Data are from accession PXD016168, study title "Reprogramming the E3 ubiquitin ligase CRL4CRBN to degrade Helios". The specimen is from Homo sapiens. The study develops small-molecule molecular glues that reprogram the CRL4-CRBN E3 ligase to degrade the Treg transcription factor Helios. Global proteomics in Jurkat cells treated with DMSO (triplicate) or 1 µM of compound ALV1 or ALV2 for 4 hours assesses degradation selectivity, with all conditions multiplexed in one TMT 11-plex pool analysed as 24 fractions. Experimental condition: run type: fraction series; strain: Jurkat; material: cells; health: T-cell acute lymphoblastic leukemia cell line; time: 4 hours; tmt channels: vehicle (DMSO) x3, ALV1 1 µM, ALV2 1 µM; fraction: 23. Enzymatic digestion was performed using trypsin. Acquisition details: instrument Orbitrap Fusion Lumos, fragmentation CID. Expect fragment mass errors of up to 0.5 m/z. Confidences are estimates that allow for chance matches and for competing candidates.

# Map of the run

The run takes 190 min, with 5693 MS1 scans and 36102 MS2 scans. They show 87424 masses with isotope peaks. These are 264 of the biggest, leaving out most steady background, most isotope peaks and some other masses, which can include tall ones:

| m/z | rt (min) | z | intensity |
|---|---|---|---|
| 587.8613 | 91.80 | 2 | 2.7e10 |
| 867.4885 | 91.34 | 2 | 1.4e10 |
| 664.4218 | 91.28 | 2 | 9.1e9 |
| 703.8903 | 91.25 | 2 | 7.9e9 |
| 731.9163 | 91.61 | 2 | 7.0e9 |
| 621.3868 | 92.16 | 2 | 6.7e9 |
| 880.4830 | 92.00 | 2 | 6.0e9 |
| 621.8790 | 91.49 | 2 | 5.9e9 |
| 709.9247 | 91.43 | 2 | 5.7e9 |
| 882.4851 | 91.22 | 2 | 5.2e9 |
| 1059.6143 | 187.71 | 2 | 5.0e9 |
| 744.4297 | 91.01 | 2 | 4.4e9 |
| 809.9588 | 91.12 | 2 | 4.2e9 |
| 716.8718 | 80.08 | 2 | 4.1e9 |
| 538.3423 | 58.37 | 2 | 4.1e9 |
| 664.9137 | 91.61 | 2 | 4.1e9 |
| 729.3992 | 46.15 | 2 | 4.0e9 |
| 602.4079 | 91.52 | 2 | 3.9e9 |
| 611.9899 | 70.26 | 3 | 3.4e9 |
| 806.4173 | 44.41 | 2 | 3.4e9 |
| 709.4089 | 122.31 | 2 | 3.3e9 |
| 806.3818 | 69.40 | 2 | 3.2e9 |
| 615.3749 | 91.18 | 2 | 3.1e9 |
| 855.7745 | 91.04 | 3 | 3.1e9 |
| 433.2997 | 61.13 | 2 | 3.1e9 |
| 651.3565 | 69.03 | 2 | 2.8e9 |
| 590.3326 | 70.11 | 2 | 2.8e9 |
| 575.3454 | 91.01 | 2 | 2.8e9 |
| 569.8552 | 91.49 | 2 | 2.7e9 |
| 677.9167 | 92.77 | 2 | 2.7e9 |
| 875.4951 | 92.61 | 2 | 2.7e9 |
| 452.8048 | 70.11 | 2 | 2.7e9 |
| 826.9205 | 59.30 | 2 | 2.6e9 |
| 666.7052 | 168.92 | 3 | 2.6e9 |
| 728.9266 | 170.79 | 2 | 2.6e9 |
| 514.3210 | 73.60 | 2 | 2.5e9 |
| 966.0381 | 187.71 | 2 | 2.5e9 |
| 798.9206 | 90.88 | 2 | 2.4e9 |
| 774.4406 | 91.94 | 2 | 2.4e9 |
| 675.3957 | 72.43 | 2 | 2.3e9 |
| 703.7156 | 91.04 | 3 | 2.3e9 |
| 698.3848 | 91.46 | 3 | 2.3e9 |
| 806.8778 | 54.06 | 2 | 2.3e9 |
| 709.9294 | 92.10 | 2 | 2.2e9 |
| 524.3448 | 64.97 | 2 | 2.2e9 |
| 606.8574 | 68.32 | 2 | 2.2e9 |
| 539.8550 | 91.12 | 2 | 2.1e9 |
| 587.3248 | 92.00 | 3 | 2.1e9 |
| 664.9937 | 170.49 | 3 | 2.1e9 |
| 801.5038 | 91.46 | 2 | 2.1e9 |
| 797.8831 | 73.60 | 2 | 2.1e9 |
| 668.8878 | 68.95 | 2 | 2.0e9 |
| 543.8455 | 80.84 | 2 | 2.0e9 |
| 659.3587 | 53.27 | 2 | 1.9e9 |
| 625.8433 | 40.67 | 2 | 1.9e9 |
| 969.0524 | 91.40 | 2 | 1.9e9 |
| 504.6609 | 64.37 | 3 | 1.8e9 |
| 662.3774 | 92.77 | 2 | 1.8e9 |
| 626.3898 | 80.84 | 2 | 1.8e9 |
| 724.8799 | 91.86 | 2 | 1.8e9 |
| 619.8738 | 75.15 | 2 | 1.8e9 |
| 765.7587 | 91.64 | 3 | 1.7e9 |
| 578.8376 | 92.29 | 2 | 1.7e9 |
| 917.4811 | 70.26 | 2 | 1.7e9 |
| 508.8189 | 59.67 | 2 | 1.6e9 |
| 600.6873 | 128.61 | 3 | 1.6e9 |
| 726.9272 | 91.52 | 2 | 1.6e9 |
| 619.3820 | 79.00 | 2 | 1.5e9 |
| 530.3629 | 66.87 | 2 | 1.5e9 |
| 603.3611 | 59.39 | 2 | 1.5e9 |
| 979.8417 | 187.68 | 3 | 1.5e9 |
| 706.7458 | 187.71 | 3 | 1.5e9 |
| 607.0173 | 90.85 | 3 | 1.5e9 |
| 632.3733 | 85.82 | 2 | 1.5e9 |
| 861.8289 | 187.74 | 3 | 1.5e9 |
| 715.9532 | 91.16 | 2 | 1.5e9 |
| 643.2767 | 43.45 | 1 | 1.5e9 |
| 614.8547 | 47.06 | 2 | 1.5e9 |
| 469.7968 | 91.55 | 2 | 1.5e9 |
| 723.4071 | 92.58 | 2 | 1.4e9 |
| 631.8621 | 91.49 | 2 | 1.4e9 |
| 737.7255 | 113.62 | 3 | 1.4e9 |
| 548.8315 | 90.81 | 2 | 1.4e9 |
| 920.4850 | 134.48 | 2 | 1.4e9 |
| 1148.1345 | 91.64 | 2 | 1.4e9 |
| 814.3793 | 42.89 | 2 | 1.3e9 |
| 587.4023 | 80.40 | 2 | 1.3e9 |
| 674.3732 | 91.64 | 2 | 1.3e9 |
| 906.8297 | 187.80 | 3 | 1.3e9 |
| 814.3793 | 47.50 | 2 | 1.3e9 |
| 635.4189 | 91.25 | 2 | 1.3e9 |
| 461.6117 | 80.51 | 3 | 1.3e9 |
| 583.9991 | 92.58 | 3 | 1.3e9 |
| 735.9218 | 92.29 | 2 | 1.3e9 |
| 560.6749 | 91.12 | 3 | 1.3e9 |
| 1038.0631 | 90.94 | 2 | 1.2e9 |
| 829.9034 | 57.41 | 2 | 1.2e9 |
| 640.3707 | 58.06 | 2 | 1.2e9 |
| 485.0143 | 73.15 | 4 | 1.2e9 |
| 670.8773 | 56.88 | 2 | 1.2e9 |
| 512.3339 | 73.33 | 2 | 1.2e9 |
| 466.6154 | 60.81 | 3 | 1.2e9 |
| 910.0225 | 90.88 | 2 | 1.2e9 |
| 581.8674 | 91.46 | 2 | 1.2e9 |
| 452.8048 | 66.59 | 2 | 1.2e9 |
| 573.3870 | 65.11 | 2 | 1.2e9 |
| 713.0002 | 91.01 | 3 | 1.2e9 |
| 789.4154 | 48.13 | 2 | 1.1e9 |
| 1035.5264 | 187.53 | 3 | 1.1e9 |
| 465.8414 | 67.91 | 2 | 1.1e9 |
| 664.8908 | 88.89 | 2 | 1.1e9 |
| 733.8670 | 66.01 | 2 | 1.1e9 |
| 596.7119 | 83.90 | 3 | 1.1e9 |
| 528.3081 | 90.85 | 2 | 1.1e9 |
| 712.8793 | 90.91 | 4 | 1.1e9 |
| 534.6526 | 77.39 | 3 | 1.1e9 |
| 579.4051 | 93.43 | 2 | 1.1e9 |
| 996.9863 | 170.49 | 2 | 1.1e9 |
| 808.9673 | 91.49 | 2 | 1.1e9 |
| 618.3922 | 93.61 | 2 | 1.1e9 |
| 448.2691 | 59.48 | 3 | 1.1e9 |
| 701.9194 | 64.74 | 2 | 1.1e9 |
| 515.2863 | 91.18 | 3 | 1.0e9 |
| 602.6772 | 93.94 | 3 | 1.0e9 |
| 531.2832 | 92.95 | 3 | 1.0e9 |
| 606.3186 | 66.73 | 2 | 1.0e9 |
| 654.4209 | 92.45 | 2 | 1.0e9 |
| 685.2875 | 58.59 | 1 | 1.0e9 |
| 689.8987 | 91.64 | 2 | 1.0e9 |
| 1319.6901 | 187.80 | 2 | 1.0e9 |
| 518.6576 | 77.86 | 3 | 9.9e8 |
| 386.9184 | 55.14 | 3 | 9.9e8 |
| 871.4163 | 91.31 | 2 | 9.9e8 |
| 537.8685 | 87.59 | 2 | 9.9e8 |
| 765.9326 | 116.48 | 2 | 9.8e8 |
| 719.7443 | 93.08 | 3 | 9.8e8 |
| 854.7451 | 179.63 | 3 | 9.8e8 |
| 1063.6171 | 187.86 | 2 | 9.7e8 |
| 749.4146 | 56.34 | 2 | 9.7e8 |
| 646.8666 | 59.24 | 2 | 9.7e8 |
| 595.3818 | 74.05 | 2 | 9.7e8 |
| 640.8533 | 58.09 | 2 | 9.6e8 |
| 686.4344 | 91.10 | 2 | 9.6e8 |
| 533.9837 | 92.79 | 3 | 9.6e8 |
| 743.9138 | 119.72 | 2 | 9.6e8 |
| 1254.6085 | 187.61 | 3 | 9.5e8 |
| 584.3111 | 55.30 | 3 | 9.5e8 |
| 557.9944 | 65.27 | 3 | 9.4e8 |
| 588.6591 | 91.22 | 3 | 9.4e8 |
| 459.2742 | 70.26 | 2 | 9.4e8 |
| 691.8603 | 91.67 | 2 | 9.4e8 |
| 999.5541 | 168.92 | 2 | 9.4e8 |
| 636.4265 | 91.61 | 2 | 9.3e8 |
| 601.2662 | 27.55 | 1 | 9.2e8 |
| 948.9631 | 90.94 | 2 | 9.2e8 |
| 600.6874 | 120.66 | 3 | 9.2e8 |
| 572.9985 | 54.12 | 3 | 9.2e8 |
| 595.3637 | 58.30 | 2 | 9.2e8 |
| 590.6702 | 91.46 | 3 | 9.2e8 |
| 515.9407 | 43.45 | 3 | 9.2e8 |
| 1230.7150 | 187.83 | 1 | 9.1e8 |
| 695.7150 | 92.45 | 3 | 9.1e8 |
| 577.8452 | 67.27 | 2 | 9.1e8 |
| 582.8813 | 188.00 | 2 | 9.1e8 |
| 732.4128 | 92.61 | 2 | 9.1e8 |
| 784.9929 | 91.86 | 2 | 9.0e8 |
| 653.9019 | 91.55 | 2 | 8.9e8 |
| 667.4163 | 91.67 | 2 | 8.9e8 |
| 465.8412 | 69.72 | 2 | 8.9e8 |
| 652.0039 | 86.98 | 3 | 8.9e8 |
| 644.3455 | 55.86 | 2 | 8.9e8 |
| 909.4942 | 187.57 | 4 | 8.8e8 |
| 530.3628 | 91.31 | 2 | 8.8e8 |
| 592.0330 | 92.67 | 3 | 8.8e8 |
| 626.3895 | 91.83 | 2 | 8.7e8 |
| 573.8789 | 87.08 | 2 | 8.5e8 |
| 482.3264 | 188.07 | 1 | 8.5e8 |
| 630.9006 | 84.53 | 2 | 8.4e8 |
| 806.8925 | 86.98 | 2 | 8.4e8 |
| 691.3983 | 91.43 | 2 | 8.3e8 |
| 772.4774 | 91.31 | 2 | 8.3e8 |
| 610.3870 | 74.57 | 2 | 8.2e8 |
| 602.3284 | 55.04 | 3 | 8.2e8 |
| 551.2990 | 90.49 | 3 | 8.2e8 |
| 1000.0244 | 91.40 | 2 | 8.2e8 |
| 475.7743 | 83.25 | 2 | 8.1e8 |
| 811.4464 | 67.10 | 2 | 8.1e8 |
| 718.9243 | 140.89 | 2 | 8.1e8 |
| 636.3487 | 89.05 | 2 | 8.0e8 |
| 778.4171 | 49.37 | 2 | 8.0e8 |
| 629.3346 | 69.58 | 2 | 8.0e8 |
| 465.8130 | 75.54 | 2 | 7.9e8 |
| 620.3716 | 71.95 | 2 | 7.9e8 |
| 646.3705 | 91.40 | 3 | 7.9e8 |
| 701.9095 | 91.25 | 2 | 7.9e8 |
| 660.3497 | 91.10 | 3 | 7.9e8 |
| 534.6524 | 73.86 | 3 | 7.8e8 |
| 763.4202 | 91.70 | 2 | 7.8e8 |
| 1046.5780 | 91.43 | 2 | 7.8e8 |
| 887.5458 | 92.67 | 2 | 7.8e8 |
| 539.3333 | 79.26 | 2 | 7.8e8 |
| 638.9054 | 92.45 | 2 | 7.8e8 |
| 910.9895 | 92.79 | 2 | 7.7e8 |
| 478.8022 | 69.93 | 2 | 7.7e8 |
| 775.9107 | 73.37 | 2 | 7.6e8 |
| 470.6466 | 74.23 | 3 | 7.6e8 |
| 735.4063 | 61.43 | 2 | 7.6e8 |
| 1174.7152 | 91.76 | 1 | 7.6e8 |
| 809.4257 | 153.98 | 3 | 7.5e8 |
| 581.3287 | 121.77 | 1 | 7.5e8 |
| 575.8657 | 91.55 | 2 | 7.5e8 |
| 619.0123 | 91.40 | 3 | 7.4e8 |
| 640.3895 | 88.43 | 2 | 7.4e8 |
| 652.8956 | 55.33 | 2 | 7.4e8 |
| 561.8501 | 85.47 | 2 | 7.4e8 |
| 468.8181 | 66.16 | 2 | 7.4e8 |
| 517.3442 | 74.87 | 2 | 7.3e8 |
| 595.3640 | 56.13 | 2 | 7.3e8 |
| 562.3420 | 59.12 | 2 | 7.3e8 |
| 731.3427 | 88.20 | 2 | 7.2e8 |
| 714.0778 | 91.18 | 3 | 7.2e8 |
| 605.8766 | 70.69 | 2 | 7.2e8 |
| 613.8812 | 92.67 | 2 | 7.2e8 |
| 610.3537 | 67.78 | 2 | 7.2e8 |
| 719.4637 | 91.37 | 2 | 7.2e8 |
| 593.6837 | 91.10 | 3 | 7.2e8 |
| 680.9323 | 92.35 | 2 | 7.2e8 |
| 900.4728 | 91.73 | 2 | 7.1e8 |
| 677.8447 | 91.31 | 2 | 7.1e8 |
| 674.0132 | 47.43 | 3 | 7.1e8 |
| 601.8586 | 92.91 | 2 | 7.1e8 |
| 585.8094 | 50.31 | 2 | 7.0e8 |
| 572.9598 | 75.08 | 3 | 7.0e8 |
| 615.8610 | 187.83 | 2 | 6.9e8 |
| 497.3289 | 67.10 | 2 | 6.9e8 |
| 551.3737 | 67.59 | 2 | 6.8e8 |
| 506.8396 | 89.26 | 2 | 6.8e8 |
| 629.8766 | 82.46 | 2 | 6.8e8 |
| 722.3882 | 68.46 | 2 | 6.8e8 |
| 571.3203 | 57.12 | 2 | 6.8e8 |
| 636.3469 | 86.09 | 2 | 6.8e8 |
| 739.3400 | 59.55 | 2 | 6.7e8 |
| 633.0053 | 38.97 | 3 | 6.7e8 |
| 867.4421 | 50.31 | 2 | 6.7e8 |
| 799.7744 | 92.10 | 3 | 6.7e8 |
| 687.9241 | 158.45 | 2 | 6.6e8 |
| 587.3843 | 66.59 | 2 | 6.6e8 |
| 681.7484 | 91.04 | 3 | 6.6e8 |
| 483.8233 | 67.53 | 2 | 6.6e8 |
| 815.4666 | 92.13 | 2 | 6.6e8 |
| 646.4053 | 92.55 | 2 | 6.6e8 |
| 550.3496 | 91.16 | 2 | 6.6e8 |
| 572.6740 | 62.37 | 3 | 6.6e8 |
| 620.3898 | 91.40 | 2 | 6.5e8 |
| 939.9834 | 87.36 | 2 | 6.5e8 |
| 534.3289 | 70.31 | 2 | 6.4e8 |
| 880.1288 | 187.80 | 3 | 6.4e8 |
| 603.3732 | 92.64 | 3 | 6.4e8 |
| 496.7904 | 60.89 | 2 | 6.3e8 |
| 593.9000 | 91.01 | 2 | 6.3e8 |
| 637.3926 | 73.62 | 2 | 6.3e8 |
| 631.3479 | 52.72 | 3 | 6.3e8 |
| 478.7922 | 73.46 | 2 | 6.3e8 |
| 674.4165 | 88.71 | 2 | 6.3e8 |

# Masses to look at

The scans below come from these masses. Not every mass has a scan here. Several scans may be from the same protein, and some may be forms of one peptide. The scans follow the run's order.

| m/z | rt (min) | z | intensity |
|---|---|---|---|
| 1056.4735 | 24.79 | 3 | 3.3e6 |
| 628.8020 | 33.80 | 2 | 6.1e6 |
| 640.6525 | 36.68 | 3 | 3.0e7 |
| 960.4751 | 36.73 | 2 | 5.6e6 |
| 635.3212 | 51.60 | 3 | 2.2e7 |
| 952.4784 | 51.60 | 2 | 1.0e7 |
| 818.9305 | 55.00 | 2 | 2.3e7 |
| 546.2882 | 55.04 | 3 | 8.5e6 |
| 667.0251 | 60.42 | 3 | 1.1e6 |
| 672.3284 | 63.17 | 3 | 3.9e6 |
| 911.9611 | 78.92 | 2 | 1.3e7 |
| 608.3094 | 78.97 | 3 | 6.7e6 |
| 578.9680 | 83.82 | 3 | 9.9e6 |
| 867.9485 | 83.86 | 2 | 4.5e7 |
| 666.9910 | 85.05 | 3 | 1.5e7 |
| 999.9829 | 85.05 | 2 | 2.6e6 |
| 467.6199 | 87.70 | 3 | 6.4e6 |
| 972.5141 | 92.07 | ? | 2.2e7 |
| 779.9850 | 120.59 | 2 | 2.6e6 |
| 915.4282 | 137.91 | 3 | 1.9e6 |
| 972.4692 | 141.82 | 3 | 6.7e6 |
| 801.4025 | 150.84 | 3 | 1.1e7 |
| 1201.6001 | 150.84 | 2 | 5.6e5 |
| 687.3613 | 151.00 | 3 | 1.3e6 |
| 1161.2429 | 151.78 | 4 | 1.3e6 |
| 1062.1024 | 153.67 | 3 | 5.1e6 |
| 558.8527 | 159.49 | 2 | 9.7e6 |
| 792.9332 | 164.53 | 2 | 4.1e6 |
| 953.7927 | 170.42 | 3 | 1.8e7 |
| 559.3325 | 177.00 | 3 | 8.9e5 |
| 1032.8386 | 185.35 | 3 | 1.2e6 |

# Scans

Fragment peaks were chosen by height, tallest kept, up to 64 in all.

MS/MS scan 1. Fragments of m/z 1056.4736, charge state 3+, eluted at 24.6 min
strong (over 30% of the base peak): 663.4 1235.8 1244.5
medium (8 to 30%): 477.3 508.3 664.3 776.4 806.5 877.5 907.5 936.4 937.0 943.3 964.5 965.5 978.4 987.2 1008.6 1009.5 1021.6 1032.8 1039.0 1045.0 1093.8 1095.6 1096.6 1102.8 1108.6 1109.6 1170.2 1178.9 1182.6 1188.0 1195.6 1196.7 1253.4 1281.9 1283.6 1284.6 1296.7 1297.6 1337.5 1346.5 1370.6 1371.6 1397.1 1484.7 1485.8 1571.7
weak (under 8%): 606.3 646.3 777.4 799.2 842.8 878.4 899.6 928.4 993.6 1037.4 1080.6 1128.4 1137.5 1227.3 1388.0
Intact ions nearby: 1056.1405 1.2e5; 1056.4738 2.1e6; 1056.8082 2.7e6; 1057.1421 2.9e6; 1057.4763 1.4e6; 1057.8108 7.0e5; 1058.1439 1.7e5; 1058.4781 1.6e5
Peak assignments: [(477.3, "y4"), (606.3, "y5"), (663.4, "y6"), (776.4, "y7"), (877.5, "y8"), (964.5, "y9"), (1108.6, "y11"), (1195.6, "y12"), (1296.7, "y13"), (799.2, "y16++"), (842.8, "y17++"), (899.6, "y18++"), (943.3, "y19++"), (993.6, "y20++"), (1037.4, "y21++"), (1080.6, "y22++"), (508.3, "b2"), (806.5, "b5"), (907.5, "b6"), (1008.6, "b7"), (1095.6, "b8"), (1182.6, "b9"), (1283.6, "b10"), (1370.6, "b11"), (1484.7, "b12"), (1571.7, "b13"), (936.4, "b16++"), (987.2, "b17++"), (1102.8, "b20++"), (1253.4, "b23++"), (1281.9, "b24++"), (1346.5, "b25++"), (646.3, "y6-NH3"), (1021.6, "b18-H2O++"), (1244.5, "b23-H2O++"), (664.3, "y6 isotope"), (777.4, "y7 isotope"), (878.4, "y8 isotope"), (965.5, "y9 isotope"), (1009.5, "b7 isotope"), (1096.6, "b8 isotope"), (1109.6, "y11 isotope"), (1284.6, "b10 isotope"), (1297.6, "y13 isotope"), (1371.6, "b11 isotope"), (1485.8, "b12 isotope")]
Top candidate: [TMT6plex]-DYPSNTTSSTSNSGNETSGSSTIGETSNR
Reliability: near certain

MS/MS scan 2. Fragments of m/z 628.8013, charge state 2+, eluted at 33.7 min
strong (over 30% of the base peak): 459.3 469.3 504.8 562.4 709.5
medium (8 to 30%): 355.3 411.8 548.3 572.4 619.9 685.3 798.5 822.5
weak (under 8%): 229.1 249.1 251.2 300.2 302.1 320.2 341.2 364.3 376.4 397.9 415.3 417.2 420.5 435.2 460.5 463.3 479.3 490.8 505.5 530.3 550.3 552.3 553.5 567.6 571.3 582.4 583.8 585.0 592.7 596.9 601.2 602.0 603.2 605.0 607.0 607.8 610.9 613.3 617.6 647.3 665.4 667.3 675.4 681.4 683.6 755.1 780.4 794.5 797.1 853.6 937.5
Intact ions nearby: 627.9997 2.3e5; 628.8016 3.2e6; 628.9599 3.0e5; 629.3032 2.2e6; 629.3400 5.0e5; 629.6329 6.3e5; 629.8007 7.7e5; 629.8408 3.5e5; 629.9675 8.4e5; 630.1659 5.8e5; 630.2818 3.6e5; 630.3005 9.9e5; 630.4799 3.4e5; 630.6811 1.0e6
Peak assignments: [(249.1, "y2"), (435.2, "y4"), (548.3, "y5"), (685.3, "y6"), (798.5, "y7"), (459.3, "b2"), (572.4, "b3"), (709.5, "b4"), (355.3, "b4++"), (822.5, "b5"), (411.8, "b5++"), (937.5, "b6"), (469.3, "b6++"), (504.8, "b7++"), (562.4, "b8++"), (302.1, "y3-H2O"), (530.3, "y5-H2O"), (681.4, "a4"), (619.9, "p-H2O++"), (460.5, "b2 isotope")]
Top candidate: [TMT6plex]-NDIHLDADD
Reliability: near certain

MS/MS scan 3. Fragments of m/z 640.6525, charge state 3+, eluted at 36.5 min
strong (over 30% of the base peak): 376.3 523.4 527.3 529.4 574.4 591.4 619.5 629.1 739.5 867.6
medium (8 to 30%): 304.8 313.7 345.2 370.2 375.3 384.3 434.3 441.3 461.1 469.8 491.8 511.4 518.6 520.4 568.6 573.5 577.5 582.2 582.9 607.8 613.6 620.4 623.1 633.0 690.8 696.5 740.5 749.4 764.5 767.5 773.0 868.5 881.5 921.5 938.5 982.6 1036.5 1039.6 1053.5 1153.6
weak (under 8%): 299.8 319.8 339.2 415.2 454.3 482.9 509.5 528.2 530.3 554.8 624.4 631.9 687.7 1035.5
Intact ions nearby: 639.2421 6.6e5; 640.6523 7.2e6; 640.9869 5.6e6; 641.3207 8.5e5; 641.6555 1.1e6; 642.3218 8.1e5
Peak assignments: [(376.3, "y1"), (523.4, "y2"), (319.8, "y3++"), (767.5, "y4"), (384.3, "y4++"), (881.5, "y5"), (441.3, "y5++"), (938.5, "y6"), (469.8, "y6++"), (1053.5, "y7"), (527.3, "y7++"), (591.4, "y8++"), (696.5, "y10++"), (345.2, "b1"), (529.4, "b3"), (739.5, "b5"), (867.6, "b6"), (434.3, "b6++"), (982.6, "b7"), (491.8, "b7++"), (1039.6, "b8"), (520.4, "b8++"), (1153.6, "b9"), (577.5, "b9++"), (773.0, "b12++"), (749.4, "y4-H2O"), (921.5, "y6-NH3"), (1035.5, "y7-H2O"), (1036.5, "y7-NH3"), (482.9, "b7-H2O++"), (633.0, "b10-H2O++"), (511.4, "b8-H2O++ or b3-H2O"), (530.3, "b3 isotope"), (740.5, "b5 isotope"), (868.5, "b6 isotope")]
Top candidate: [TMT6plex]-DPSPIQDGNEDM[Oxidation]K[TMT6plex]
Reliability: near certain

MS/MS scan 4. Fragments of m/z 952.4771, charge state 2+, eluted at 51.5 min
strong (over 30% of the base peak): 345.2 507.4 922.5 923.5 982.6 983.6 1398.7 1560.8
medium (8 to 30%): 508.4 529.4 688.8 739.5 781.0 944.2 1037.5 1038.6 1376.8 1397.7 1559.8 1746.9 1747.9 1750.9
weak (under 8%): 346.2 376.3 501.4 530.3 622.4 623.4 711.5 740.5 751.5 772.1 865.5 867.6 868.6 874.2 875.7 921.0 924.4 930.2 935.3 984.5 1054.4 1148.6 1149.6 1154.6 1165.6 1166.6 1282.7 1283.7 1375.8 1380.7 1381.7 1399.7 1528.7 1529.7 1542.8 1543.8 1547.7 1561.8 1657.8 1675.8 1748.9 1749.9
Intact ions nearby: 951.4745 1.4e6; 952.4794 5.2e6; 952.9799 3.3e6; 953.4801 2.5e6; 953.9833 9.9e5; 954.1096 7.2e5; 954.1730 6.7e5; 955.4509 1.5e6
Relative to scan 3, this peptide measures about 16.00 Da lighter. Shared peaks include that scan's b1, b3, b5, b6, b7 and y1. Moved by the same mass: that scan's y2 to 507.4, y4 to 751.5, y5 to 865.5, y6 to 922.5, y7 to 1037.5.
Peak assignments: [(376.3, "y1"), (507.4, "y2"), (622.4, "y3"), (751.5, "y4"), (865.5, "y5"), (922.5, "y6"), (1037.5, "y7"), (1165.6, "y8"), (1375.8, "y10"), (688.8, "y10++"), (1559.8, "y12"), (345.2, "b1"), (529.4, "b3"), (739.5, "b5"), (867.6, "b6"), (982.6, "b7"), (1282.7, "b10"), (1397.7, "b11"), (1528.7, "b12"), (1148.6, "y8-NH3"), (1542.8, "y12-NH3"), (1380.7, "b11-NH3"), (501.4, "a3"), (711.5, "a5"), (508.4, "y2 isotope"), (530.3, "b3 isotope"), (623.4, "y3 isotope"), (1543.8, "y12-NH3 isotope")]
Top candidate: [TMT6plex]-DPSPIQDGNEDMK[TMT6plex]
Reliability: near certain

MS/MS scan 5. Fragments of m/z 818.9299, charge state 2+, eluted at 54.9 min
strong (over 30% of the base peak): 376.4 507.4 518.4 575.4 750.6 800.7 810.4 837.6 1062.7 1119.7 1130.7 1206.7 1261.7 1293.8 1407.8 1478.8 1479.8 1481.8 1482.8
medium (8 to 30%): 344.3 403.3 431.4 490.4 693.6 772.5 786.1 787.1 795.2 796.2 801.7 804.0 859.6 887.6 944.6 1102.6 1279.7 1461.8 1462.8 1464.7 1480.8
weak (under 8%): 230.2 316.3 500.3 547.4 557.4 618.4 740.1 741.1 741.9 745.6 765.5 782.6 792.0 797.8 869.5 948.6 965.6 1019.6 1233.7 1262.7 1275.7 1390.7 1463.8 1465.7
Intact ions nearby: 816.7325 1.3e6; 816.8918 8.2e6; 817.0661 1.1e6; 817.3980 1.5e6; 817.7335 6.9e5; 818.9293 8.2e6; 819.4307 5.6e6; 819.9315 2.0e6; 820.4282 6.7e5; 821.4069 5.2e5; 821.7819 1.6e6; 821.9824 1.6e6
Peak assignments: [(376.4, "y1"), (507.4, "y2"), (693.6, "y3"), (750.6, "y4"), (837.6, "y5"), (965.6, "y6"), (1062.7, "y7"), (1119.7, "y8"), (1206.7, "y9"), (1293.8, "y10"), (344.3, "b1"), (431.4, "b2"), (518.4, "b3"), (575.4, "b4"), (887.6, "b7"), (944.6, "b8"), (1130.7, "b9"), (1261.7, "b10"), (948.6, "y6-NH3"), (1275.7, "y10-H2O"), (500.3, "b3-H2O"), (557.4, "b4-H2O"), (782.6, "b6-H2O"), (869.5, "b7-H2O"), (316.3, "a1"), (403.3, "a2"), (547.4, "a4"), (772.5, "a6"), (859.6, "a7"), (1233.7, "a10"), (490.4, "a3 or y2-NH3"), (1102.6, "y8-NH3 or a9"), (810.4, "p-H2O++"), (1262.7, "b10 isotope")]
Top candidate: [TMT6plex]-NSSGPQSGWMK[TMT6plex]
Reliability: near certain

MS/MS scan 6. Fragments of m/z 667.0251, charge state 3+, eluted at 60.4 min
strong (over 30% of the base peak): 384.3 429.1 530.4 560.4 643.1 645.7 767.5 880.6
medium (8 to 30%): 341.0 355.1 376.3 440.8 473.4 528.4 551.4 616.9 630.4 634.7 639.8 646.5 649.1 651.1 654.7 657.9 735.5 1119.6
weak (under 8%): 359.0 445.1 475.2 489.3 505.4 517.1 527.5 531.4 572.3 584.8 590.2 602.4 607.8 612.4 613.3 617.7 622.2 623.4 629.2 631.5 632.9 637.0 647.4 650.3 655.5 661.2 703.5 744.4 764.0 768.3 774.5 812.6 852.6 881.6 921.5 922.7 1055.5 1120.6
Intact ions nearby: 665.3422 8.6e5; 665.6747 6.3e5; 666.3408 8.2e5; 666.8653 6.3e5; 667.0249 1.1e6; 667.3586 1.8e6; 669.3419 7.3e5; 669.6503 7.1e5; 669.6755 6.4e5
Peak assignments: [(376.3, "y1"), (473.4, "y2"), (530.4, "y3"), (774.5, "y5"), (921.5, "y6"), (1119.6, "y8"), (560.4, "y8++"), (616.9, "y9++"), (630.4, "b4"), (767.5, "b5"), (384.3, "b5++"), (880.6, "b6"), (440.8, "b6++"), (735.5, "b11++"), (764.0, "b12++"), (812.6, "b13++"), (551.4, "y8-H2O++"), (612.4, "b4-H2O"), (602.4, "a4"), (531.4, "y3 isotope"), (631.5, "b4 isotope"), (768.3, "b5 isotope"), (881.6, "b6 isotope"), (922.7, "y6 isotope"), (1120.6, "y8 isotope")]
Top candidate: [TMT6plex]-GETIHIPTM[Oxidation]EN[Deamidated]GPK[TMT6plex]
Reliability: near certain

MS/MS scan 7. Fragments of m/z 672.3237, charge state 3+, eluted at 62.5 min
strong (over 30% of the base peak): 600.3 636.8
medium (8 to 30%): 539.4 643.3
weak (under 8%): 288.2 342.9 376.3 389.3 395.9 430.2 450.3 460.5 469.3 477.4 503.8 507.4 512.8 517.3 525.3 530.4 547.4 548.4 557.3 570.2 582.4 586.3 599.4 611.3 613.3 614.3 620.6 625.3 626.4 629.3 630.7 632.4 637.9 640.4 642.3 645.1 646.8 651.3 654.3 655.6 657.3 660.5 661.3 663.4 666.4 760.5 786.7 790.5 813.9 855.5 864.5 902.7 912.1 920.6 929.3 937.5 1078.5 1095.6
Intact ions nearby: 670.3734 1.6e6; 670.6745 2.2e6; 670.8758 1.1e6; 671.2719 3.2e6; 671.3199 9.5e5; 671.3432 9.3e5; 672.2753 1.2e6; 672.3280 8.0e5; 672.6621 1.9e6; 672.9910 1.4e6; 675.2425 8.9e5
Peak assignments: [(389.3, "y3"), (632.4, "y5"), (760.5, "y6"), (1078.5, "y9"), (643.3, "b4"), (790.5, "b5"), (937.5, "b6"), (864.5, "b13++"), (503.8, "b7-H2O++"), (539.4, "b8-H2O++"), (855.5, "b13-H2O++"), (912.1, "b14-H2O++")]
Top candidate: [TMT6plex]-DGQIFM[Oxidation]SAC[Carbamidomethyl]QDQTIR
Reliability: very likely

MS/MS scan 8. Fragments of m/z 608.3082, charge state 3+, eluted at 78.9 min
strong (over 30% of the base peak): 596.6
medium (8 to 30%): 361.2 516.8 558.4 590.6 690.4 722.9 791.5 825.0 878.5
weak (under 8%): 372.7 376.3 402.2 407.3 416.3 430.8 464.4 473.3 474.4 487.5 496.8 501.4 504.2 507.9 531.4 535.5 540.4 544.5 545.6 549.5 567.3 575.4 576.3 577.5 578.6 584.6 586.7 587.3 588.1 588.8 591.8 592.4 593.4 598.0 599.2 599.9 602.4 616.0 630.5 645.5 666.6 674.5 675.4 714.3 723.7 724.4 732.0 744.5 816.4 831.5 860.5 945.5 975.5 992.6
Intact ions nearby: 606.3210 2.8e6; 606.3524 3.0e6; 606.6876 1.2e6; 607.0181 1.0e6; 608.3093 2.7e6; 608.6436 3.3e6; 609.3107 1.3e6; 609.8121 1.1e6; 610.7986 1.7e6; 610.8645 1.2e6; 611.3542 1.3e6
Peak assignments: [(361.2, "y2"), (474.4, "y3"), (575.4, "y4"), (690.4, "y5"), (791.5, "y6"), (878.5, "y7"), (992.6, "y8"), (540.4, "y9++"), (501.4, "b3"), (630.5, "b4"), (744.5, "b5"), (831.5, "b6"), (945.5, "b7"), (516.8, "b8++"), (675.4, "b11++"), (732.0, "b12++"), (825.0, "b13++"), (722.9, "b12-H2O++"), (558.4, "y4-NH3 or b9-H2O++"), (576.3, "y4 isotope")]
Top candidate: [TMT6plex]-TGLENSNSTDTLWR
Reliability: near certain

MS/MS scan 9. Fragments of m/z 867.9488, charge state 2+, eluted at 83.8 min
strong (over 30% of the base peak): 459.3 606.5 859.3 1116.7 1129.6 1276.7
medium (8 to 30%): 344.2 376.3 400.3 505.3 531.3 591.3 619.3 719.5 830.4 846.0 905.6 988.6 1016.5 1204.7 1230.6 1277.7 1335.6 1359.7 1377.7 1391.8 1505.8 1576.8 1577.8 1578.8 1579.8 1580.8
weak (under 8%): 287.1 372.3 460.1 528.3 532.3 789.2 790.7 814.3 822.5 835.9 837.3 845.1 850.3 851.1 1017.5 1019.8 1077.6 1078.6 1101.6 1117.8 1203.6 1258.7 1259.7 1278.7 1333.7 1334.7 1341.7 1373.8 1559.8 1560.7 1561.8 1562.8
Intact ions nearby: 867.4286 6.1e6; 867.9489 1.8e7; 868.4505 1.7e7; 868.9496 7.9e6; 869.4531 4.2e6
Peak assignments: [(376.3, "y1"), (505.3, "y2"), (606.5, "y3"), (719.5, "y4"), (905.6, "y5"), (1019.8, "y6"), (1116.7, "y7"), (1276.7, "y8"), (1391.8, "y9"), (344.2, "b1"), (459.3, "b2"), (619.3, "b3"), (830.4, "b5"), (1016.5, "b6"), (1129.6, "b7"), (1230.6, "b8"), (1359.7, "b9"), (1258.7, "y8-H2O"), (1259.7, "y8-NH3"), (1373.8, "y9-H2O"), (1341.7, "b9-H2O"), (591.3, "a3"), (1101.6, "a7"), (859.3, "p-H2O++"), (460.1, "b2 isotope"), (1017.5, "b6 isotope"), (1117.8, "y7 isotope"), (1277.7, "y8 isotope")]
Top candidate: [TMT6plex]-NDC[Carbamidomethyl]PNWITEK[TMT6plex]
Reliability: near certain

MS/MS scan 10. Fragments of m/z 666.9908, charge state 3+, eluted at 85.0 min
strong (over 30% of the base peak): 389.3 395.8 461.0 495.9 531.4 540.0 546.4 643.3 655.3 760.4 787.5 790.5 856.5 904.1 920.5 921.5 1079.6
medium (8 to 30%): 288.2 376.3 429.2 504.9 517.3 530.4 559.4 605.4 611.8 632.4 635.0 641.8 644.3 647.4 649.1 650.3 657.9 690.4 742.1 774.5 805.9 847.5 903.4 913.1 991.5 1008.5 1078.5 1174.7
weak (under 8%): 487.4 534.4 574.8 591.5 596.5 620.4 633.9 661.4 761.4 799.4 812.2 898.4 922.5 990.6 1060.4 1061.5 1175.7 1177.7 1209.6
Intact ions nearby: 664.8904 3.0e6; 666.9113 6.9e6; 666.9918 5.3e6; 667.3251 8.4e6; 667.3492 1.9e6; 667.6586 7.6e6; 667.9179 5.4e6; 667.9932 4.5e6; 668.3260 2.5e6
Relative to scan 7, the neutral mass is about 16.00 Da lighter. Recurring here: that scan's b4, b5, y3, y5, y6 and y9. Shifted by that mass, divided by the ion's charge: scan 7's b13++ to 856.5.
Peak assignments: [(288.2, "y2"), (389.3, "y3"), (517.3, "y4"), (632.4, "y5"), (760.4, "y6"), (920.5, "y7"), (461.0, "y7++"), (991.5, "y8"), (1078.5, "y9"), (540.0, "y9++"), (1209.6, "y10"), (605.4, "y10++"), (799.4, "y13++"), (530.4, "b3"), (643.3, "b4"), (790.5, "b5"), (1008.5, "b7"), (504.9, "b7++"), (1079.6, "b8"), (620.4, "b9++"), (742.1, "b11++"), (805.9, "b12++"), (856.5, "b13++"), (913.1, "b14++"), (487.4, "y8-H2O++"), (1060.4, "y9-H2O"), (596.5, "y10-H2O++"), (990.6, "b7-H2O"), (495.9, "b7-H2O++"), (847.5, "b13-H2O++"), (904.1, "b14-H2O++"), (903.4, "y7-NH3 or b6-H2O"), (644.3, "b4 isotope"), (761.4, "y6 isotope")]
Top candidate: [TMT6plex]-DGQIFMSAC[Carbamidomethyl]QDQTIR
Reliability: near certain

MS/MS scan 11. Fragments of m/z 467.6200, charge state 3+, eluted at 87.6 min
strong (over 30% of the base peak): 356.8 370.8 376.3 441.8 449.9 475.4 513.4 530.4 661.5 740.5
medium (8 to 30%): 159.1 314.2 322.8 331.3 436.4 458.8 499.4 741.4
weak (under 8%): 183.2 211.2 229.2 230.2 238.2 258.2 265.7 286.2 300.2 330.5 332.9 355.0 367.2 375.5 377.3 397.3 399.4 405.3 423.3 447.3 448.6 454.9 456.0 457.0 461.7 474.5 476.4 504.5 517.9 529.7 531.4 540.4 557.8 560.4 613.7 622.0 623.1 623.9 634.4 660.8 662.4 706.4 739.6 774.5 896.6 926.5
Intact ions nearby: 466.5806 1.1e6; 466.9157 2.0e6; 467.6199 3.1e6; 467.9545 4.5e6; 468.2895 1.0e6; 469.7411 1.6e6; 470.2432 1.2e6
Peak assignments: [(376.3, "y1"), (475.4, "y2"), (661.5, "y3"), (331.3, "y3++"), (774.5, "y4"), (436.4, "y5++"), (517.9, "y6++"), (367.2, "b1"), (530.4, "b2"), (265.7, "b2++"), (314.2, "b3++"), (740.5, "b4"), (370.8, "b4++"), (926.5, "b5"), (513.4, "b6++"), (454.9, "b5-H2O++"), (159.1, "Imm-W"), (377.3, "y1 isotope"), (476.4, "y2 isotope"), (531.4, "b2 isotope"), (662.4, "y3 isotope"), (741.4, "b4 isotope")]
Top candidate: [TMT6plex]-HYPLWVK[TMT6plex]
Reliability: near certain

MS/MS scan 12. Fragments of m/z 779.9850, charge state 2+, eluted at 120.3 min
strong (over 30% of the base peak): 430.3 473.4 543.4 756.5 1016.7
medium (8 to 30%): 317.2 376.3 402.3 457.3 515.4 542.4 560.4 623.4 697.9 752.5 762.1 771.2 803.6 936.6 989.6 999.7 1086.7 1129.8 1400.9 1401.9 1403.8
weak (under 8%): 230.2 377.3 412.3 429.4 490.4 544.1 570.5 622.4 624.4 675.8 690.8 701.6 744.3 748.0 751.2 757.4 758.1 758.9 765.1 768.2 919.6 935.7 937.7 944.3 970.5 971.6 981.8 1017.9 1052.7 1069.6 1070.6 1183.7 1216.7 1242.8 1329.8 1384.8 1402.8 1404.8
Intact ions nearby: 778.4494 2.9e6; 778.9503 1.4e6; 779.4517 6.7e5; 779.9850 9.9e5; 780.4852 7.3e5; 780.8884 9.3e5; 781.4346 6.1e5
Peak assignments: [(376.3, "y1"), (473.4, "y2"), (560.4, "y3"), (756.5, "y5"), (919.6, "y6"), (1016.7, "y7"), (1129.8, "y8"), (1242.8, "y9"), (317.2, "b1"), (430.3, "b2"), (543.4, "b3"), (803.6, "b5"), (999.7, "b7"), (1086.7, "b8"), (1183.7, "b9"), (542.4, "y3-H2O"), (412.3, "b2-H2O"), (1069.6, "b8-NH3"), (402.3, "a2"), (515.4, "a3"), (771.2, "p-H2O++"), (377.3, "y1 isotope"), (757.4, "y5 isotope")]
Top candidate: [TMT6plex]-SILPYPVSPK[TMT6plex]
Reliability: near certain

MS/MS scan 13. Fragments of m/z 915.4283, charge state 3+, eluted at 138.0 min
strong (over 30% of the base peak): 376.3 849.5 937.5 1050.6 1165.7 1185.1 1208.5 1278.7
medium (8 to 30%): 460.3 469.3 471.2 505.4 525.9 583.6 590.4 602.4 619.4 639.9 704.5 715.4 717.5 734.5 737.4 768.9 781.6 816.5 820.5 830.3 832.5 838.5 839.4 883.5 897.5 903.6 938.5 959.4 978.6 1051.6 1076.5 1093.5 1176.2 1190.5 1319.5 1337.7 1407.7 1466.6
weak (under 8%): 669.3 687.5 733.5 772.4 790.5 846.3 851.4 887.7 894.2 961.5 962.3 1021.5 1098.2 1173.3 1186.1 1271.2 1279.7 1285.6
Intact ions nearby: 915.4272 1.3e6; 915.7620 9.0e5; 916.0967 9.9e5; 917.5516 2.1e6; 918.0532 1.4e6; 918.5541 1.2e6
Peak assignments: [(505.4, "y2"), (619.4, "y3"), (734.5, "y4"), (849.5, "y5"), (978.6, "y6"), (1093.5, "y7"), (1208.5, "y8"), (1337.7, "y9"), (669.3, "y9++"), (1466.6, "y10"), (790.5, "y11++"), (590.4, "b4"), (737.4, "b5"), (838.5, "b6"), (937.5, "b7"), (469.3, "b7++"), (1050.6, "b8"), (525.9, "b8++"), (1165.7, "b9"), (1278.7, "b10"), (639.9, "b10++"), (1407.7, "b11"), (704.5, "b11++"), (768.9, "b12++"), (1185.1, "b19++"), (602.4, "y3-NH3"), (717.5, "y4-NH3"), (961.5, "y6-NH3"), (1076.5, "y7-NH3"), (1190.5, "y8-H2O"), (1319.5, "y9-H2O"), (781.6, "y11-H2O++"), (820.5, "b6-H2O"), (1176.2, "b19-H2O++"), (376.3, "y1 or a2"), (839.4, "b6 isotope"), (938.5, "b7 isotope"), (1051.6, "b8 isotope"), (1279.7, "b10 isotope")]
Top candidate: [TMT6plex]-SSADFTVLDLEEDDEDDNEK[TMT6plex]
Reliability: near certain

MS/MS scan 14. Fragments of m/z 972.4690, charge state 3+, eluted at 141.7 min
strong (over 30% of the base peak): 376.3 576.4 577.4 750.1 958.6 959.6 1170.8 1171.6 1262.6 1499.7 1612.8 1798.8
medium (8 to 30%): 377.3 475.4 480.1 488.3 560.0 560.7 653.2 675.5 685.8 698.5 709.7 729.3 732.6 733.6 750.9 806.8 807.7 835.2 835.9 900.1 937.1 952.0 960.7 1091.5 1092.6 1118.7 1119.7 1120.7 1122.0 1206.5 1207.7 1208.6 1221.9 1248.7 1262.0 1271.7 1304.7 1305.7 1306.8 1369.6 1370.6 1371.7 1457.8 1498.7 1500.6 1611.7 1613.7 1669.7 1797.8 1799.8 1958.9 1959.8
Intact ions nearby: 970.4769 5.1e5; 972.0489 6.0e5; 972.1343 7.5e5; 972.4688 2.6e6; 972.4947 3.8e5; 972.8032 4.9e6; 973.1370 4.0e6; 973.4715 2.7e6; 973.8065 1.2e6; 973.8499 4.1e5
Peak assignments: [(376.3, "y1"), (475.4, "y2"), (576.4, "y3"), (675.5, "y4"), (732.6, "y5"), (958.6, "y7"), (480.1, "y7++"), (1118.7, "y8"), (560.0, "y8++"), (1304.7, "y10"), (653.2, "y10++"), (709.7, "y11++"), (488.3, "b2"), (698.5, "b4"), (1091.5, "b7"), (1206.5, "b8"), (1369.6, "b9"), (1498.7, "b10"), (750.1, "b10++"), (1611.7, "b11"), (806.8, "b11++"), (835.2, "b12++"), (1797.8, "b13"), (1092.6, "b16++"), (1170.8, "b18++"), (377.3, "y1 isotope"), (577.4, "y3 isotope"), (959.6, "y7 isotope"), (1119.7, "y8 isotope")]
Top candidate: [TMT6plex]-EEPLDDYDYELGEC[Carbamidomethyl]PEGVTVK[TMT6plex]
Reliability: near certain

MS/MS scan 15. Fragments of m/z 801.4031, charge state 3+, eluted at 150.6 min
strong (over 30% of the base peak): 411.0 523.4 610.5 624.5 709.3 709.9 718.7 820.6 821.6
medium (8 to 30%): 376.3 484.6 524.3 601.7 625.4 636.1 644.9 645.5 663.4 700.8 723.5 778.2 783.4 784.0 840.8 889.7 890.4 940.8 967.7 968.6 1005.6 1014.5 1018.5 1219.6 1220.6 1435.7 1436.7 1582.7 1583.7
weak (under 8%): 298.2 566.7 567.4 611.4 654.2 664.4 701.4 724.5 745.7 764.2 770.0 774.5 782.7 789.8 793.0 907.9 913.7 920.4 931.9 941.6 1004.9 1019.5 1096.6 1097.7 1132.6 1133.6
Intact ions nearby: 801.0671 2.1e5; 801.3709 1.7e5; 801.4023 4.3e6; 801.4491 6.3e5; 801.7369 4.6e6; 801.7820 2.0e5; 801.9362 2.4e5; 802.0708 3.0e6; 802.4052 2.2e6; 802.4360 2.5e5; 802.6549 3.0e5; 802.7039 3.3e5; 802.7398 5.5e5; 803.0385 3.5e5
Peak assignments: [(376.3, "y1"), (523.4, "y2"), (624.5, "y3"), (723.5, "y4"), (820.6, "y5"), (411.0, "y5++"), (967.7, "y6"), (484.6, "y6++"), (1096.6, "y7"), (636.1, "y9++"), (663.4, "b4"), (1018.5, "b7"), (1132.6, "b8"), (566.7, "b8++"), (1219.6, "b9"), (610.5, "b9++"), (1435.7, "b11"), (718.7, "b11++"), (1582.7, "b12"), (840.8, "b13++"), (940.8, "b15++"), (644.9, "b10-H2O++"), (709.3, "b11-H2O++"), (1004.9, "b16-H2O++"), (524.3, "y2 isotope"), (625.4, "y3 isotope"), (664.4, "b4 isotope"), (724.5, "y4 isotope"), (1019.5, "b7 isotope")]
Top candidate: [TMT6plex]-GFDNPEENSSEFPVTFK[TMT6plex]
Reliability: near certain

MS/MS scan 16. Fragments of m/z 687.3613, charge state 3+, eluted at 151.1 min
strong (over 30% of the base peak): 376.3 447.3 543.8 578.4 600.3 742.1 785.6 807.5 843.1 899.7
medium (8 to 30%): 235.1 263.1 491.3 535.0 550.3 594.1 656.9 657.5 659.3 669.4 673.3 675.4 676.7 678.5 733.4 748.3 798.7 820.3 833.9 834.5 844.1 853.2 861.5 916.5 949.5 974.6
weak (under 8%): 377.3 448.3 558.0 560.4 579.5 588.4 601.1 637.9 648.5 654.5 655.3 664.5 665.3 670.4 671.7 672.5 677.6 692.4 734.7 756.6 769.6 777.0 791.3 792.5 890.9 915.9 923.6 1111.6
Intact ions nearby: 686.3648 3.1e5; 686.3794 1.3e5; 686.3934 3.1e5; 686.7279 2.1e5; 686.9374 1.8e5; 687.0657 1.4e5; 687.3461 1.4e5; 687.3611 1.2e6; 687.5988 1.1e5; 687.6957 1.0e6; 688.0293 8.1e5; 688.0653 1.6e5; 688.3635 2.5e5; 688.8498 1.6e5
Peak assignments: [(376.3, "y1"), (447.3, "y2"), (578.4, "y3"), (692.4, "y4"), (949.5, "y6"), (543.8, "y7++"), (656.9, "y9++"), (785.6, "y12++"), (899.7, "y14++"), (263.1, "b2"), (491.3, "b4"), (748.3, "b7"), (861.5, "b8"), (974.6, "b9"), (1111.6, "b10"), (807.5, "b14++"), (675.4, "y4-NH3"), (673.3, "b6-H2O"), (235.1, "a2"), (550.3, "a5"), (600.3, "y8++ or y14+++"), (742.1, "y11++ or b13++"), (833.9, "b15-H2O++ or y13-H2O++"), (843.1, "b15++ or y13++"), (377.3, "y1 isotope"), (448.3, "y2 isotope"), (579.5, "y3 isotope")]
Top candidate: DFIDSLGLLHEQNMAK[TMT6plex]
Reliability: near certain

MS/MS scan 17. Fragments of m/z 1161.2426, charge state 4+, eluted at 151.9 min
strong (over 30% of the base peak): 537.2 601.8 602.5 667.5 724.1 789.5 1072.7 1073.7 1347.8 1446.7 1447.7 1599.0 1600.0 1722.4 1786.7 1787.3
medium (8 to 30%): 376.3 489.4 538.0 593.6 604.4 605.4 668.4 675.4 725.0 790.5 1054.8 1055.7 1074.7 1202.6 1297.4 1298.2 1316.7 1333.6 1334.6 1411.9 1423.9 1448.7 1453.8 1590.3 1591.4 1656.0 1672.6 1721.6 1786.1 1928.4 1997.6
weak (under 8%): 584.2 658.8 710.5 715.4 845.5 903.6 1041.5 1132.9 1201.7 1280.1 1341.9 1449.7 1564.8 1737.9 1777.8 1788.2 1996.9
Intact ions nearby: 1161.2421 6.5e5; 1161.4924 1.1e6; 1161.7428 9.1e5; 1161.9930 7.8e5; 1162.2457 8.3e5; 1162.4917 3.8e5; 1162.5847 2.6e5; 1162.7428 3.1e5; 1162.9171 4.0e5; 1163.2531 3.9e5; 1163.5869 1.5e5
Peak assignments: [(376.3, "y1"), (489.4, "y2"), (604.4, "y3"), (675.4, "y4"), (789.5, "y5"), (1072.7, "y8"), (1201.7, "y9"), (715.4, "y11++"), (1599.0, "y25++"), (845.5, "b5"), (1202.6, "b8"), (601.8, "b8++"), (1333.6, "b9"), (667.5, "b9++"), (1446.7, "b10"), (724.1, "b10++"), (1721.6, "b26++"), (1786.1, "b27++"), (1054.8, "y8-H2O"), (1055.7, "y8-NH3"), (1672.6, "b26-H3PO4++"), (537.2, "y8++ or b7++"), (1411.9, "y11-H2O or y22-NH3++"), (605.4, "y3 isotope"), (790.5, "y5 isotope"), (1073.7, "y8 isotope")]
Top candidate: [TMT6plex]-HFSEDNNEMIPMEC[Carbamidomethyl]DS[Phospho]FC[Carbamidomethyl]SDQNESEVEPSVNADLK[TMT6plex]
Reliability: long shot
Other contenders: [TMT6plex]-HFSEDNNEMIPMEC[Carbamidomethyl]DSFC[Carbamidomethyl]SDQNES[Phospho]EVEPSVNADLK[TMT6plex] - long shot; [TMT6plex]-HFSEDNNEMIPMEC[Carbamidomethyl]DSFC[Carbamidomethyl]S[Phospho]DQNESEVEPSVNADLK[TMT6plex] - long shot

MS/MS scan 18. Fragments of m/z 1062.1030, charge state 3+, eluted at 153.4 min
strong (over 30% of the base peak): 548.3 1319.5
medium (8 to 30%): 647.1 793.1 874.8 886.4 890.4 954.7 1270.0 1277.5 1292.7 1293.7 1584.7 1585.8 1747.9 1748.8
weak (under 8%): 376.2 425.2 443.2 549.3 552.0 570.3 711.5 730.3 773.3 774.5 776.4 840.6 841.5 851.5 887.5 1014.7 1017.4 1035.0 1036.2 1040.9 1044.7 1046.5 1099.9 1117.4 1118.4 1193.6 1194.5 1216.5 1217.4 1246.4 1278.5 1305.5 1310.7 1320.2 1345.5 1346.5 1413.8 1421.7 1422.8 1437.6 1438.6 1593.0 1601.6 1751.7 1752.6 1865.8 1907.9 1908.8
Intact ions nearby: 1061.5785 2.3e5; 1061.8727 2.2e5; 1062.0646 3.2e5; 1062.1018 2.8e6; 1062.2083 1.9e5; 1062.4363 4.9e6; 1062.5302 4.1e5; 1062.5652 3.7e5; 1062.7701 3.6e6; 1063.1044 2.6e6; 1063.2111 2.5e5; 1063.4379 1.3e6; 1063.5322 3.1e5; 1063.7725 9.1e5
Peak assignments: [(548.3, "y5"), (776.4, "y7"), (1117.4, "y10"), (1277.5, "y11"), (1437.6, "y12"), (773.3, "b5"), (886.4, "b6"), (1046.5, "b7"), (1193.6, "b8"), (1292.7, "b9"), (1421.7, "b10"), (1584.7, "b11"), (793.1, "b11++"), (1747.9, "b12"), (874.8, "b12++"), (1907.9, "b13"), (954.7, "b13++"), (1270.0, "b18++"), (1319.5, "b19++"), (570.3, "b3-H2O"), (647.1, "b9++ or y6"), (549.3, "y5 isotope"), (774.5, "b5 isotope"), (1194.5, "b8 isotope"), (1278.5, "y11 isotope"), (1293.7, "b9 isotope"), (1422.8, "b10 isotope"), (1438.6, "y12 isotope"), (1585.8, "b11 isotope")]
Top candidate: [TMT6plex]-NEDGQIC[Carbamidomethyl]FVEYYC[Carbamidomethyl]C[Carbamidomethyl]PDEEVPESES
Reliability: near certain

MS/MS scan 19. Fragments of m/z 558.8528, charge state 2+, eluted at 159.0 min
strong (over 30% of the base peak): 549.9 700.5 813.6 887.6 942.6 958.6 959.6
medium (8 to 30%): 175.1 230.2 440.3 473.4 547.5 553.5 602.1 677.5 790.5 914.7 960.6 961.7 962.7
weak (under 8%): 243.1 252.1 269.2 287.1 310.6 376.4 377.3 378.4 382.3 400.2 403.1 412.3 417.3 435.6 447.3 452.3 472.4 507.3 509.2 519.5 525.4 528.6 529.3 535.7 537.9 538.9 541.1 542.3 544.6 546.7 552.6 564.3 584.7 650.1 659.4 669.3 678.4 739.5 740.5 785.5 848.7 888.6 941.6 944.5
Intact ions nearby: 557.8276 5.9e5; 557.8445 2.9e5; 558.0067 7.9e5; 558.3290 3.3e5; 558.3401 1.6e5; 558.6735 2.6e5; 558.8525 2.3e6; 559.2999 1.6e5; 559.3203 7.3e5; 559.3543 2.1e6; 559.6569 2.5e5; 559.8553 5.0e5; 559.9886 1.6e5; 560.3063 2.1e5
Peak assignments: [(175.1, "y1"), (417.3, "y3"), (564.3, "y4"), (677.5, "y5"), (790.5, "y6"), (440.3, "b2"), (553.5, "b3"), (700.5, "b4"), (813.6, "b5"), (942.6, "b6"), (287.1, "y2-NH3"), (400.2, "y3-NH3"), (659.4, "y5-H2O"), (412.3, "a2"), (525.4, "a3"), (785.5, "a5"), (914.7, "a6"), (549.9, "p-H2O++"), (678.4, "y5 isotope")]
Top candidate: [TMT6plex]-PLLFLER
Reliability: near certain

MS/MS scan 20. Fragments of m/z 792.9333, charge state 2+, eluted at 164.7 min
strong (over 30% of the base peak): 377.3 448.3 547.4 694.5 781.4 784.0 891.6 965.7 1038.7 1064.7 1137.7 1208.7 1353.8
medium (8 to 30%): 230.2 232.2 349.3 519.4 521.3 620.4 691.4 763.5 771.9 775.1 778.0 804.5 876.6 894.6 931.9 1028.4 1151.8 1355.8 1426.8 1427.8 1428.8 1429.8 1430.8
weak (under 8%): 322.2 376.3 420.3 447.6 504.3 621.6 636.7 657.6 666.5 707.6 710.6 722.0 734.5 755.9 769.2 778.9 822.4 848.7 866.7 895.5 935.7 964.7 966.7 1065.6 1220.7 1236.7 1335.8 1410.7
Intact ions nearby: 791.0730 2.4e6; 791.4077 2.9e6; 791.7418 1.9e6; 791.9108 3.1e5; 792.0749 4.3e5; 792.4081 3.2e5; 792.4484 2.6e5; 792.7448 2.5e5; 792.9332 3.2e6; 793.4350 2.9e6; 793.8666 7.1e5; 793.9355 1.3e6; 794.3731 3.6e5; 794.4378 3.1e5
Peak assignments: [(232.2, "y2"), (521.3, "y5"), (620.4, "y6"), (691.4, "y7"), (804.5, "y8"), (891.6, "y9"), (1038.7, "y10"), (1137.7, "y11"), (1208.7, "y12"), (377.3, "b1"), (448.3, "b2"), (547.4, "b3"), (694.5, "b4"), (781.4, "b5"), (894.6, "b6"), (965.7, "b7"), (1064.7, "b8"), (1151.8, "b9"), (1353.8, "b11"), (1410.7, "b12"), (504.3, "y5-NH3"), (763.5, "b5-H2O"), (876.6, "b6-H2O"), (1220.7, "b10-H2O"), (1335.8, "b11-H2O"), (349.3, "a1"), (420.3, "a2"), (519.4, "a3"), (666.5, "a4"), (866.7, "a6"), (784.0, "p-H2O++"), (621.6, "y6 isotope"), (895.5, "b6 isotope"), (966.7, "b7 isotope"), (1065.6, "b8 isotope")]
Top candidate: [TMT6plex]-FAVFSIAVSSDGR
Reliability: near certain

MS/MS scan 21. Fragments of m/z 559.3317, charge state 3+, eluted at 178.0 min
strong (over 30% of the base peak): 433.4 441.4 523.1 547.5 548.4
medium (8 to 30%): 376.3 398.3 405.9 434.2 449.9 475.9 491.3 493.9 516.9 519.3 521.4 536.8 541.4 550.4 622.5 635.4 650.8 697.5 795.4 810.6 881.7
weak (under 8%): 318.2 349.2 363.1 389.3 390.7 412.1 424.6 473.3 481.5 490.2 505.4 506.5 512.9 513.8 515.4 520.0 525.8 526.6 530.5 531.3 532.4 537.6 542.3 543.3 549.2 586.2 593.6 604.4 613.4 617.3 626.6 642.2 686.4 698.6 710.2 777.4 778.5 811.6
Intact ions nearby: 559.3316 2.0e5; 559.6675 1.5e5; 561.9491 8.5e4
Peak assignments: [(376.3, "y1"), (433.4, "y2"), (548.4, "y3"), (635.4, "y4"), (795.4, "y5"), (398.3, "y5++"), (525.8, "y8++"), (626.6, "b4"), (697.5, "b5"), (810.6, "b6"), (405.9, "b6++"), (881.7, "b7"), (441.4, "b7++"), (521.4, "b8++"), (622.5, "b10++"), (650.8, "b11++"), (777.4, "y5-H2O"), (516.9, "y8-H2O++"), (434.2, "y2 isotope"), (549.2, "y3 isotope"), (698.6, "b5 isotope"), (811.6, "b6 isotope")]
Top candidate: [TMT6plex]-LGLLALAC[Carbamidomethyl]SDGK[TMT6plex]
Reliability: near certain

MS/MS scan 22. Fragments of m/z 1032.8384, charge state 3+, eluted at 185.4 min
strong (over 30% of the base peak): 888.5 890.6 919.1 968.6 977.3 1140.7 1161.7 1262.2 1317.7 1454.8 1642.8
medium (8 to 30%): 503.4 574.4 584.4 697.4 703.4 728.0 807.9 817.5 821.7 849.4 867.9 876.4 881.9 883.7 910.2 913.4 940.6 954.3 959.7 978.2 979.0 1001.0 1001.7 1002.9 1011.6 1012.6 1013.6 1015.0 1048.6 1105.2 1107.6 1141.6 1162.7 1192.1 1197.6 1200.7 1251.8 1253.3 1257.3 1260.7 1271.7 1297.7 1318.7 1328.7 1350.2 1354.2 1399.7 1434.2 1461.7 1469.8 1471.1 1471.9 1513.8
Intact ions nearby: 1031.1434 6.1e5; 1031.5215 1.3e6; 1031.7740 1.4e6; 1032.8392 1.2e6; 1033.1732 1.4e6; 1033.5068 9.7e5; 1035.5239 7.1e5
Peak assignments: [(503.4, "y4"), (574.4, "y5"), (703.4, "y6"), (817.5, "y7"), (888.5, "y8"), (1001.7, "y9"), (1161.7, "y10"), (1260.7, "y11"), (1317.7, "y12"), (1454.8, "y13"), (728.0, "y13++"), (849.4, "y15++"), (913.4, "y17++"), (1107.6, "y21++"), (1200.7, "y22++"), (1257.3, "y23++"), (1350.2, "y24++"), (584.4, "b3"), (697.4, "b4"), (883.7, "b5"), (940.6, "b6"), (1011.6, "b7"), (1271.7, "b9"), (1328.7, "b10"), (1399.7, "b11"), (1513.8, "b12"), (1642.8, "b13"), (890.6, "b14++"), (919.1, "b15++"), (968.6, "b16++"), (1048.6, "b17++"), (1105.2, "b18++"), (1197.6, "b20++"), (1262.2, "b21++"), (1297.7, "b22++"), (1354.2, "b23++"), (1461.7, "b25++"), (910.2, "b15-H2O++"), (959.7, "b16-H2O++"), (1253.3, "b21-H2O++"), (1140.7, "b19++ or b8"), (1162.7, "y10 isotope"), (1318.7, "y12 isotope")]
Top candidate: [TMT6plex]-PAWLWGAEMGANEHGVC[Carbamidomethyl]IANEAINTR
Reliability: near certain

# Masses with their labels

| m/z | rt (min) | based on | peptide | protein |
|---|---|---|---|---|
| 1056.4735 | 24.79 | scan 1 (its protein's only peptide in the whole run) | [TMT6plex]-DYPSNTTSSTSNSGNETSGSSTIGETSNR | RBM23 (or a close relative) (rests on one peptide) |
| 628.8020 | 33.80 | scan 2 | [TMT6plex]-NDIHLDADD | SCAF11 |
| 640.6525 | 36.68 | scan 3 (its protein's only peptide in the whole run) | [TMT6plex]-DPSPIQDGNEDM[Oxidation]K[TMT6plex] | CAMK4 (rests on one peptide) |
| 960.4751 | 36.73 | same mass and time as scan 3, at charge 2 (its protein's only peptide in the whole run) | [TMT6plex]-DPSPIQDGNEDM[Oxidation]K[TMT6plex] | CAMK4 (rests on one peptide) |
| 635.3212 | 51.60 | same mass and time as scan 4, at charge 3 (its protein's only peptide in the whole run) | [TMT6plex]-DPSPIQDGNEDMK[TMT6plex] | CAMK4 (rests on one peptide) |
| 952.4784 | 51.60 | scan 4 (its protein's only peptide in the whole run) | [TMT6plex]-DPSPIQDGNEDMK[TMT6plex] | CAMK4 (rests on one peptide) |
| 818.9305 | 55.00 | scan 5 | [TMT6plex]-NSSGPQSGWMK[TMT6plex] | SCAF11 |
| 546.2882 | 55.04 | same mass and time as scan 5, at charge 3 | [TMT6plex]-NSSGPQSGWMK[TMT6plex] | SCAF11 |
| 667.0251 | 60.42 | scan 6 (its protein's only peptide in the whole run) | [TMT6plex]-GETIHIPTM[Oxidation]EN[Deamidated]GPK[TMT6plex] | BCAT1 (rests on one peptide) |
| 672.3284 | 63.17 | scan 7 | [TMT6plex]-DGQIFM[Oxidation]SAC[Carbamidomethyl]QDQTIR | DCAF11 |
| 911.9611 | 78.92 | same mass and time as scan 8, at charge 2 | [TMT6plex]-TGLENSNSTDTLWR | MGA |
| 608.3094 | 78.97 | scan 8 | [TMT6plex]-TGLENSNSTDTLWR | MGA |
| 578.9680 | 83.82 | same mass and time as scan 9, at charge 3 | [TMT6plex]-NDC[Carbamidomethyl]PNWITEK[TMT6plex] | SCAF11 |
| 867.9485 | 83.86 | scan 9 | [TMT6plex]-NDC[Carbamidomethyl]PNWITEK[TMT6plex] | SCAF11 |
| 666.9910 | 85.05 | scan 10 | [TMT6plex]-DGQIFMSAC[Carbamidomethyl]QDQTIR | DCAF11 |
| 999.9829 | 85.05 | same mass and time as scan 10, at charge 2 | [TMT6plex]-DGQIFMSAC[Carbamidomethyl]QDQTIR | DCAF11 |
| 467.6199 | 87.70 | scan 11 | [TMT6plex]-HYPLWVK[TMT6plex] | MGA |
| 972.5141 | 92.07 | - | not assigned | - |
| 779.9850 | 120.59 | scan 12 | [TMT6plex]-SILPYPVSPK[TMT6plex] | MGA |
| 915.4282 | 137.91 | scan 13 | [TMT6plex]-SSADFTVLDLEEDDEDDNEK[TMT6plex] | MGA |
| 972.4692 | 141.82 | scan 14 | [TMT6plex]-EEPLDDYDYELGEC[Carbamidomethyl]PEGVTVK[TMT6plex] | MGA |
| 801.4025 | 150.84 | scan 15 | [TMT6plex]-GFDNPEENSSEFPVTFK[TMT6plex] | MGA |
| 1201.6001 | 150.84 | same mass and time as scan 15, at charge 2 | [TMT6plex]-GFDNPEENSSEFPVTFK[TMT6plex] | MGA |
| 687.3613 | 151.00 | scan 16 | DFIDSLGLLHEQNMAK[TMT6plex] | EIF3M |
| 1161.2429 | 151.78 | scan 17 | [TMT6plex]-HFSEDNNEMIPMEC[Carbamidomethyl]DS[Phospho]FC[Carbamidomethyl]SDQNESEVEPSVNADLK[TMT6plex] (site uncertain) | SCAF11 |
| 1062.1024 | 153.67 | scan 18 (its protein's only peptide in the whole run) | [TMT6plex]-NEDGQIC[Carbamidomethyl]FVEYYC[Carbamidomethyl]C[Carbamidomethyl]PDEEVPESES | RAD1 (rests on one peptide) |
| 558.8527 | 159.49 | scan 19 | [TMT6plex]-PLLFLER | AMFR |
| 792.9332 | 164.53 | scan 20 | [TMT6plex]-FAVFSIAVSSDGR | DCAF11 |
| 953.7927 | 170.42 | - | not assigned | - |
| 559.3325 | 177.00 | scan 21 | [TMT6plex]-LGLLALAC[Carbamidomethyl]SDGK[TMT6plex] | GTF3C2 |
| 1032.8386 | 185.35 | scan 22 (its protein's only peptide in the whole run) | [TMT6plex]-PAWLWGAEMGANEHGVC[Carbamidomethyl]IANEAINTR | SCRN1 (rests on one peptide) |

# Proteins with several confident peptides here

- Scans 2, 5, 9 and 17: 4 peptides of Protein SCAF11 (SCAF11, Q99590). These scans cover residues 708-742, 1001-1009, 1018-1027 and 1168-1178 of its 1463 residues.
- Scans 7, 10 and 20: 2 peptides of DDB1- and CUL4-associated factor 11 (DCAF11, Q8TEB1). These scans cover residues 183-197 and 266-278 of its 546 residues.
- Scans 8, 11, 12, 13, 14 and 15: 6 peptides of MAX gene-associated protein (MGA, Q8IWI9). These scans cover residues 383-403, 917-926, 1156-1162, 2119-2135, 2292-2311 and 2971-2984 of its 3065 residues.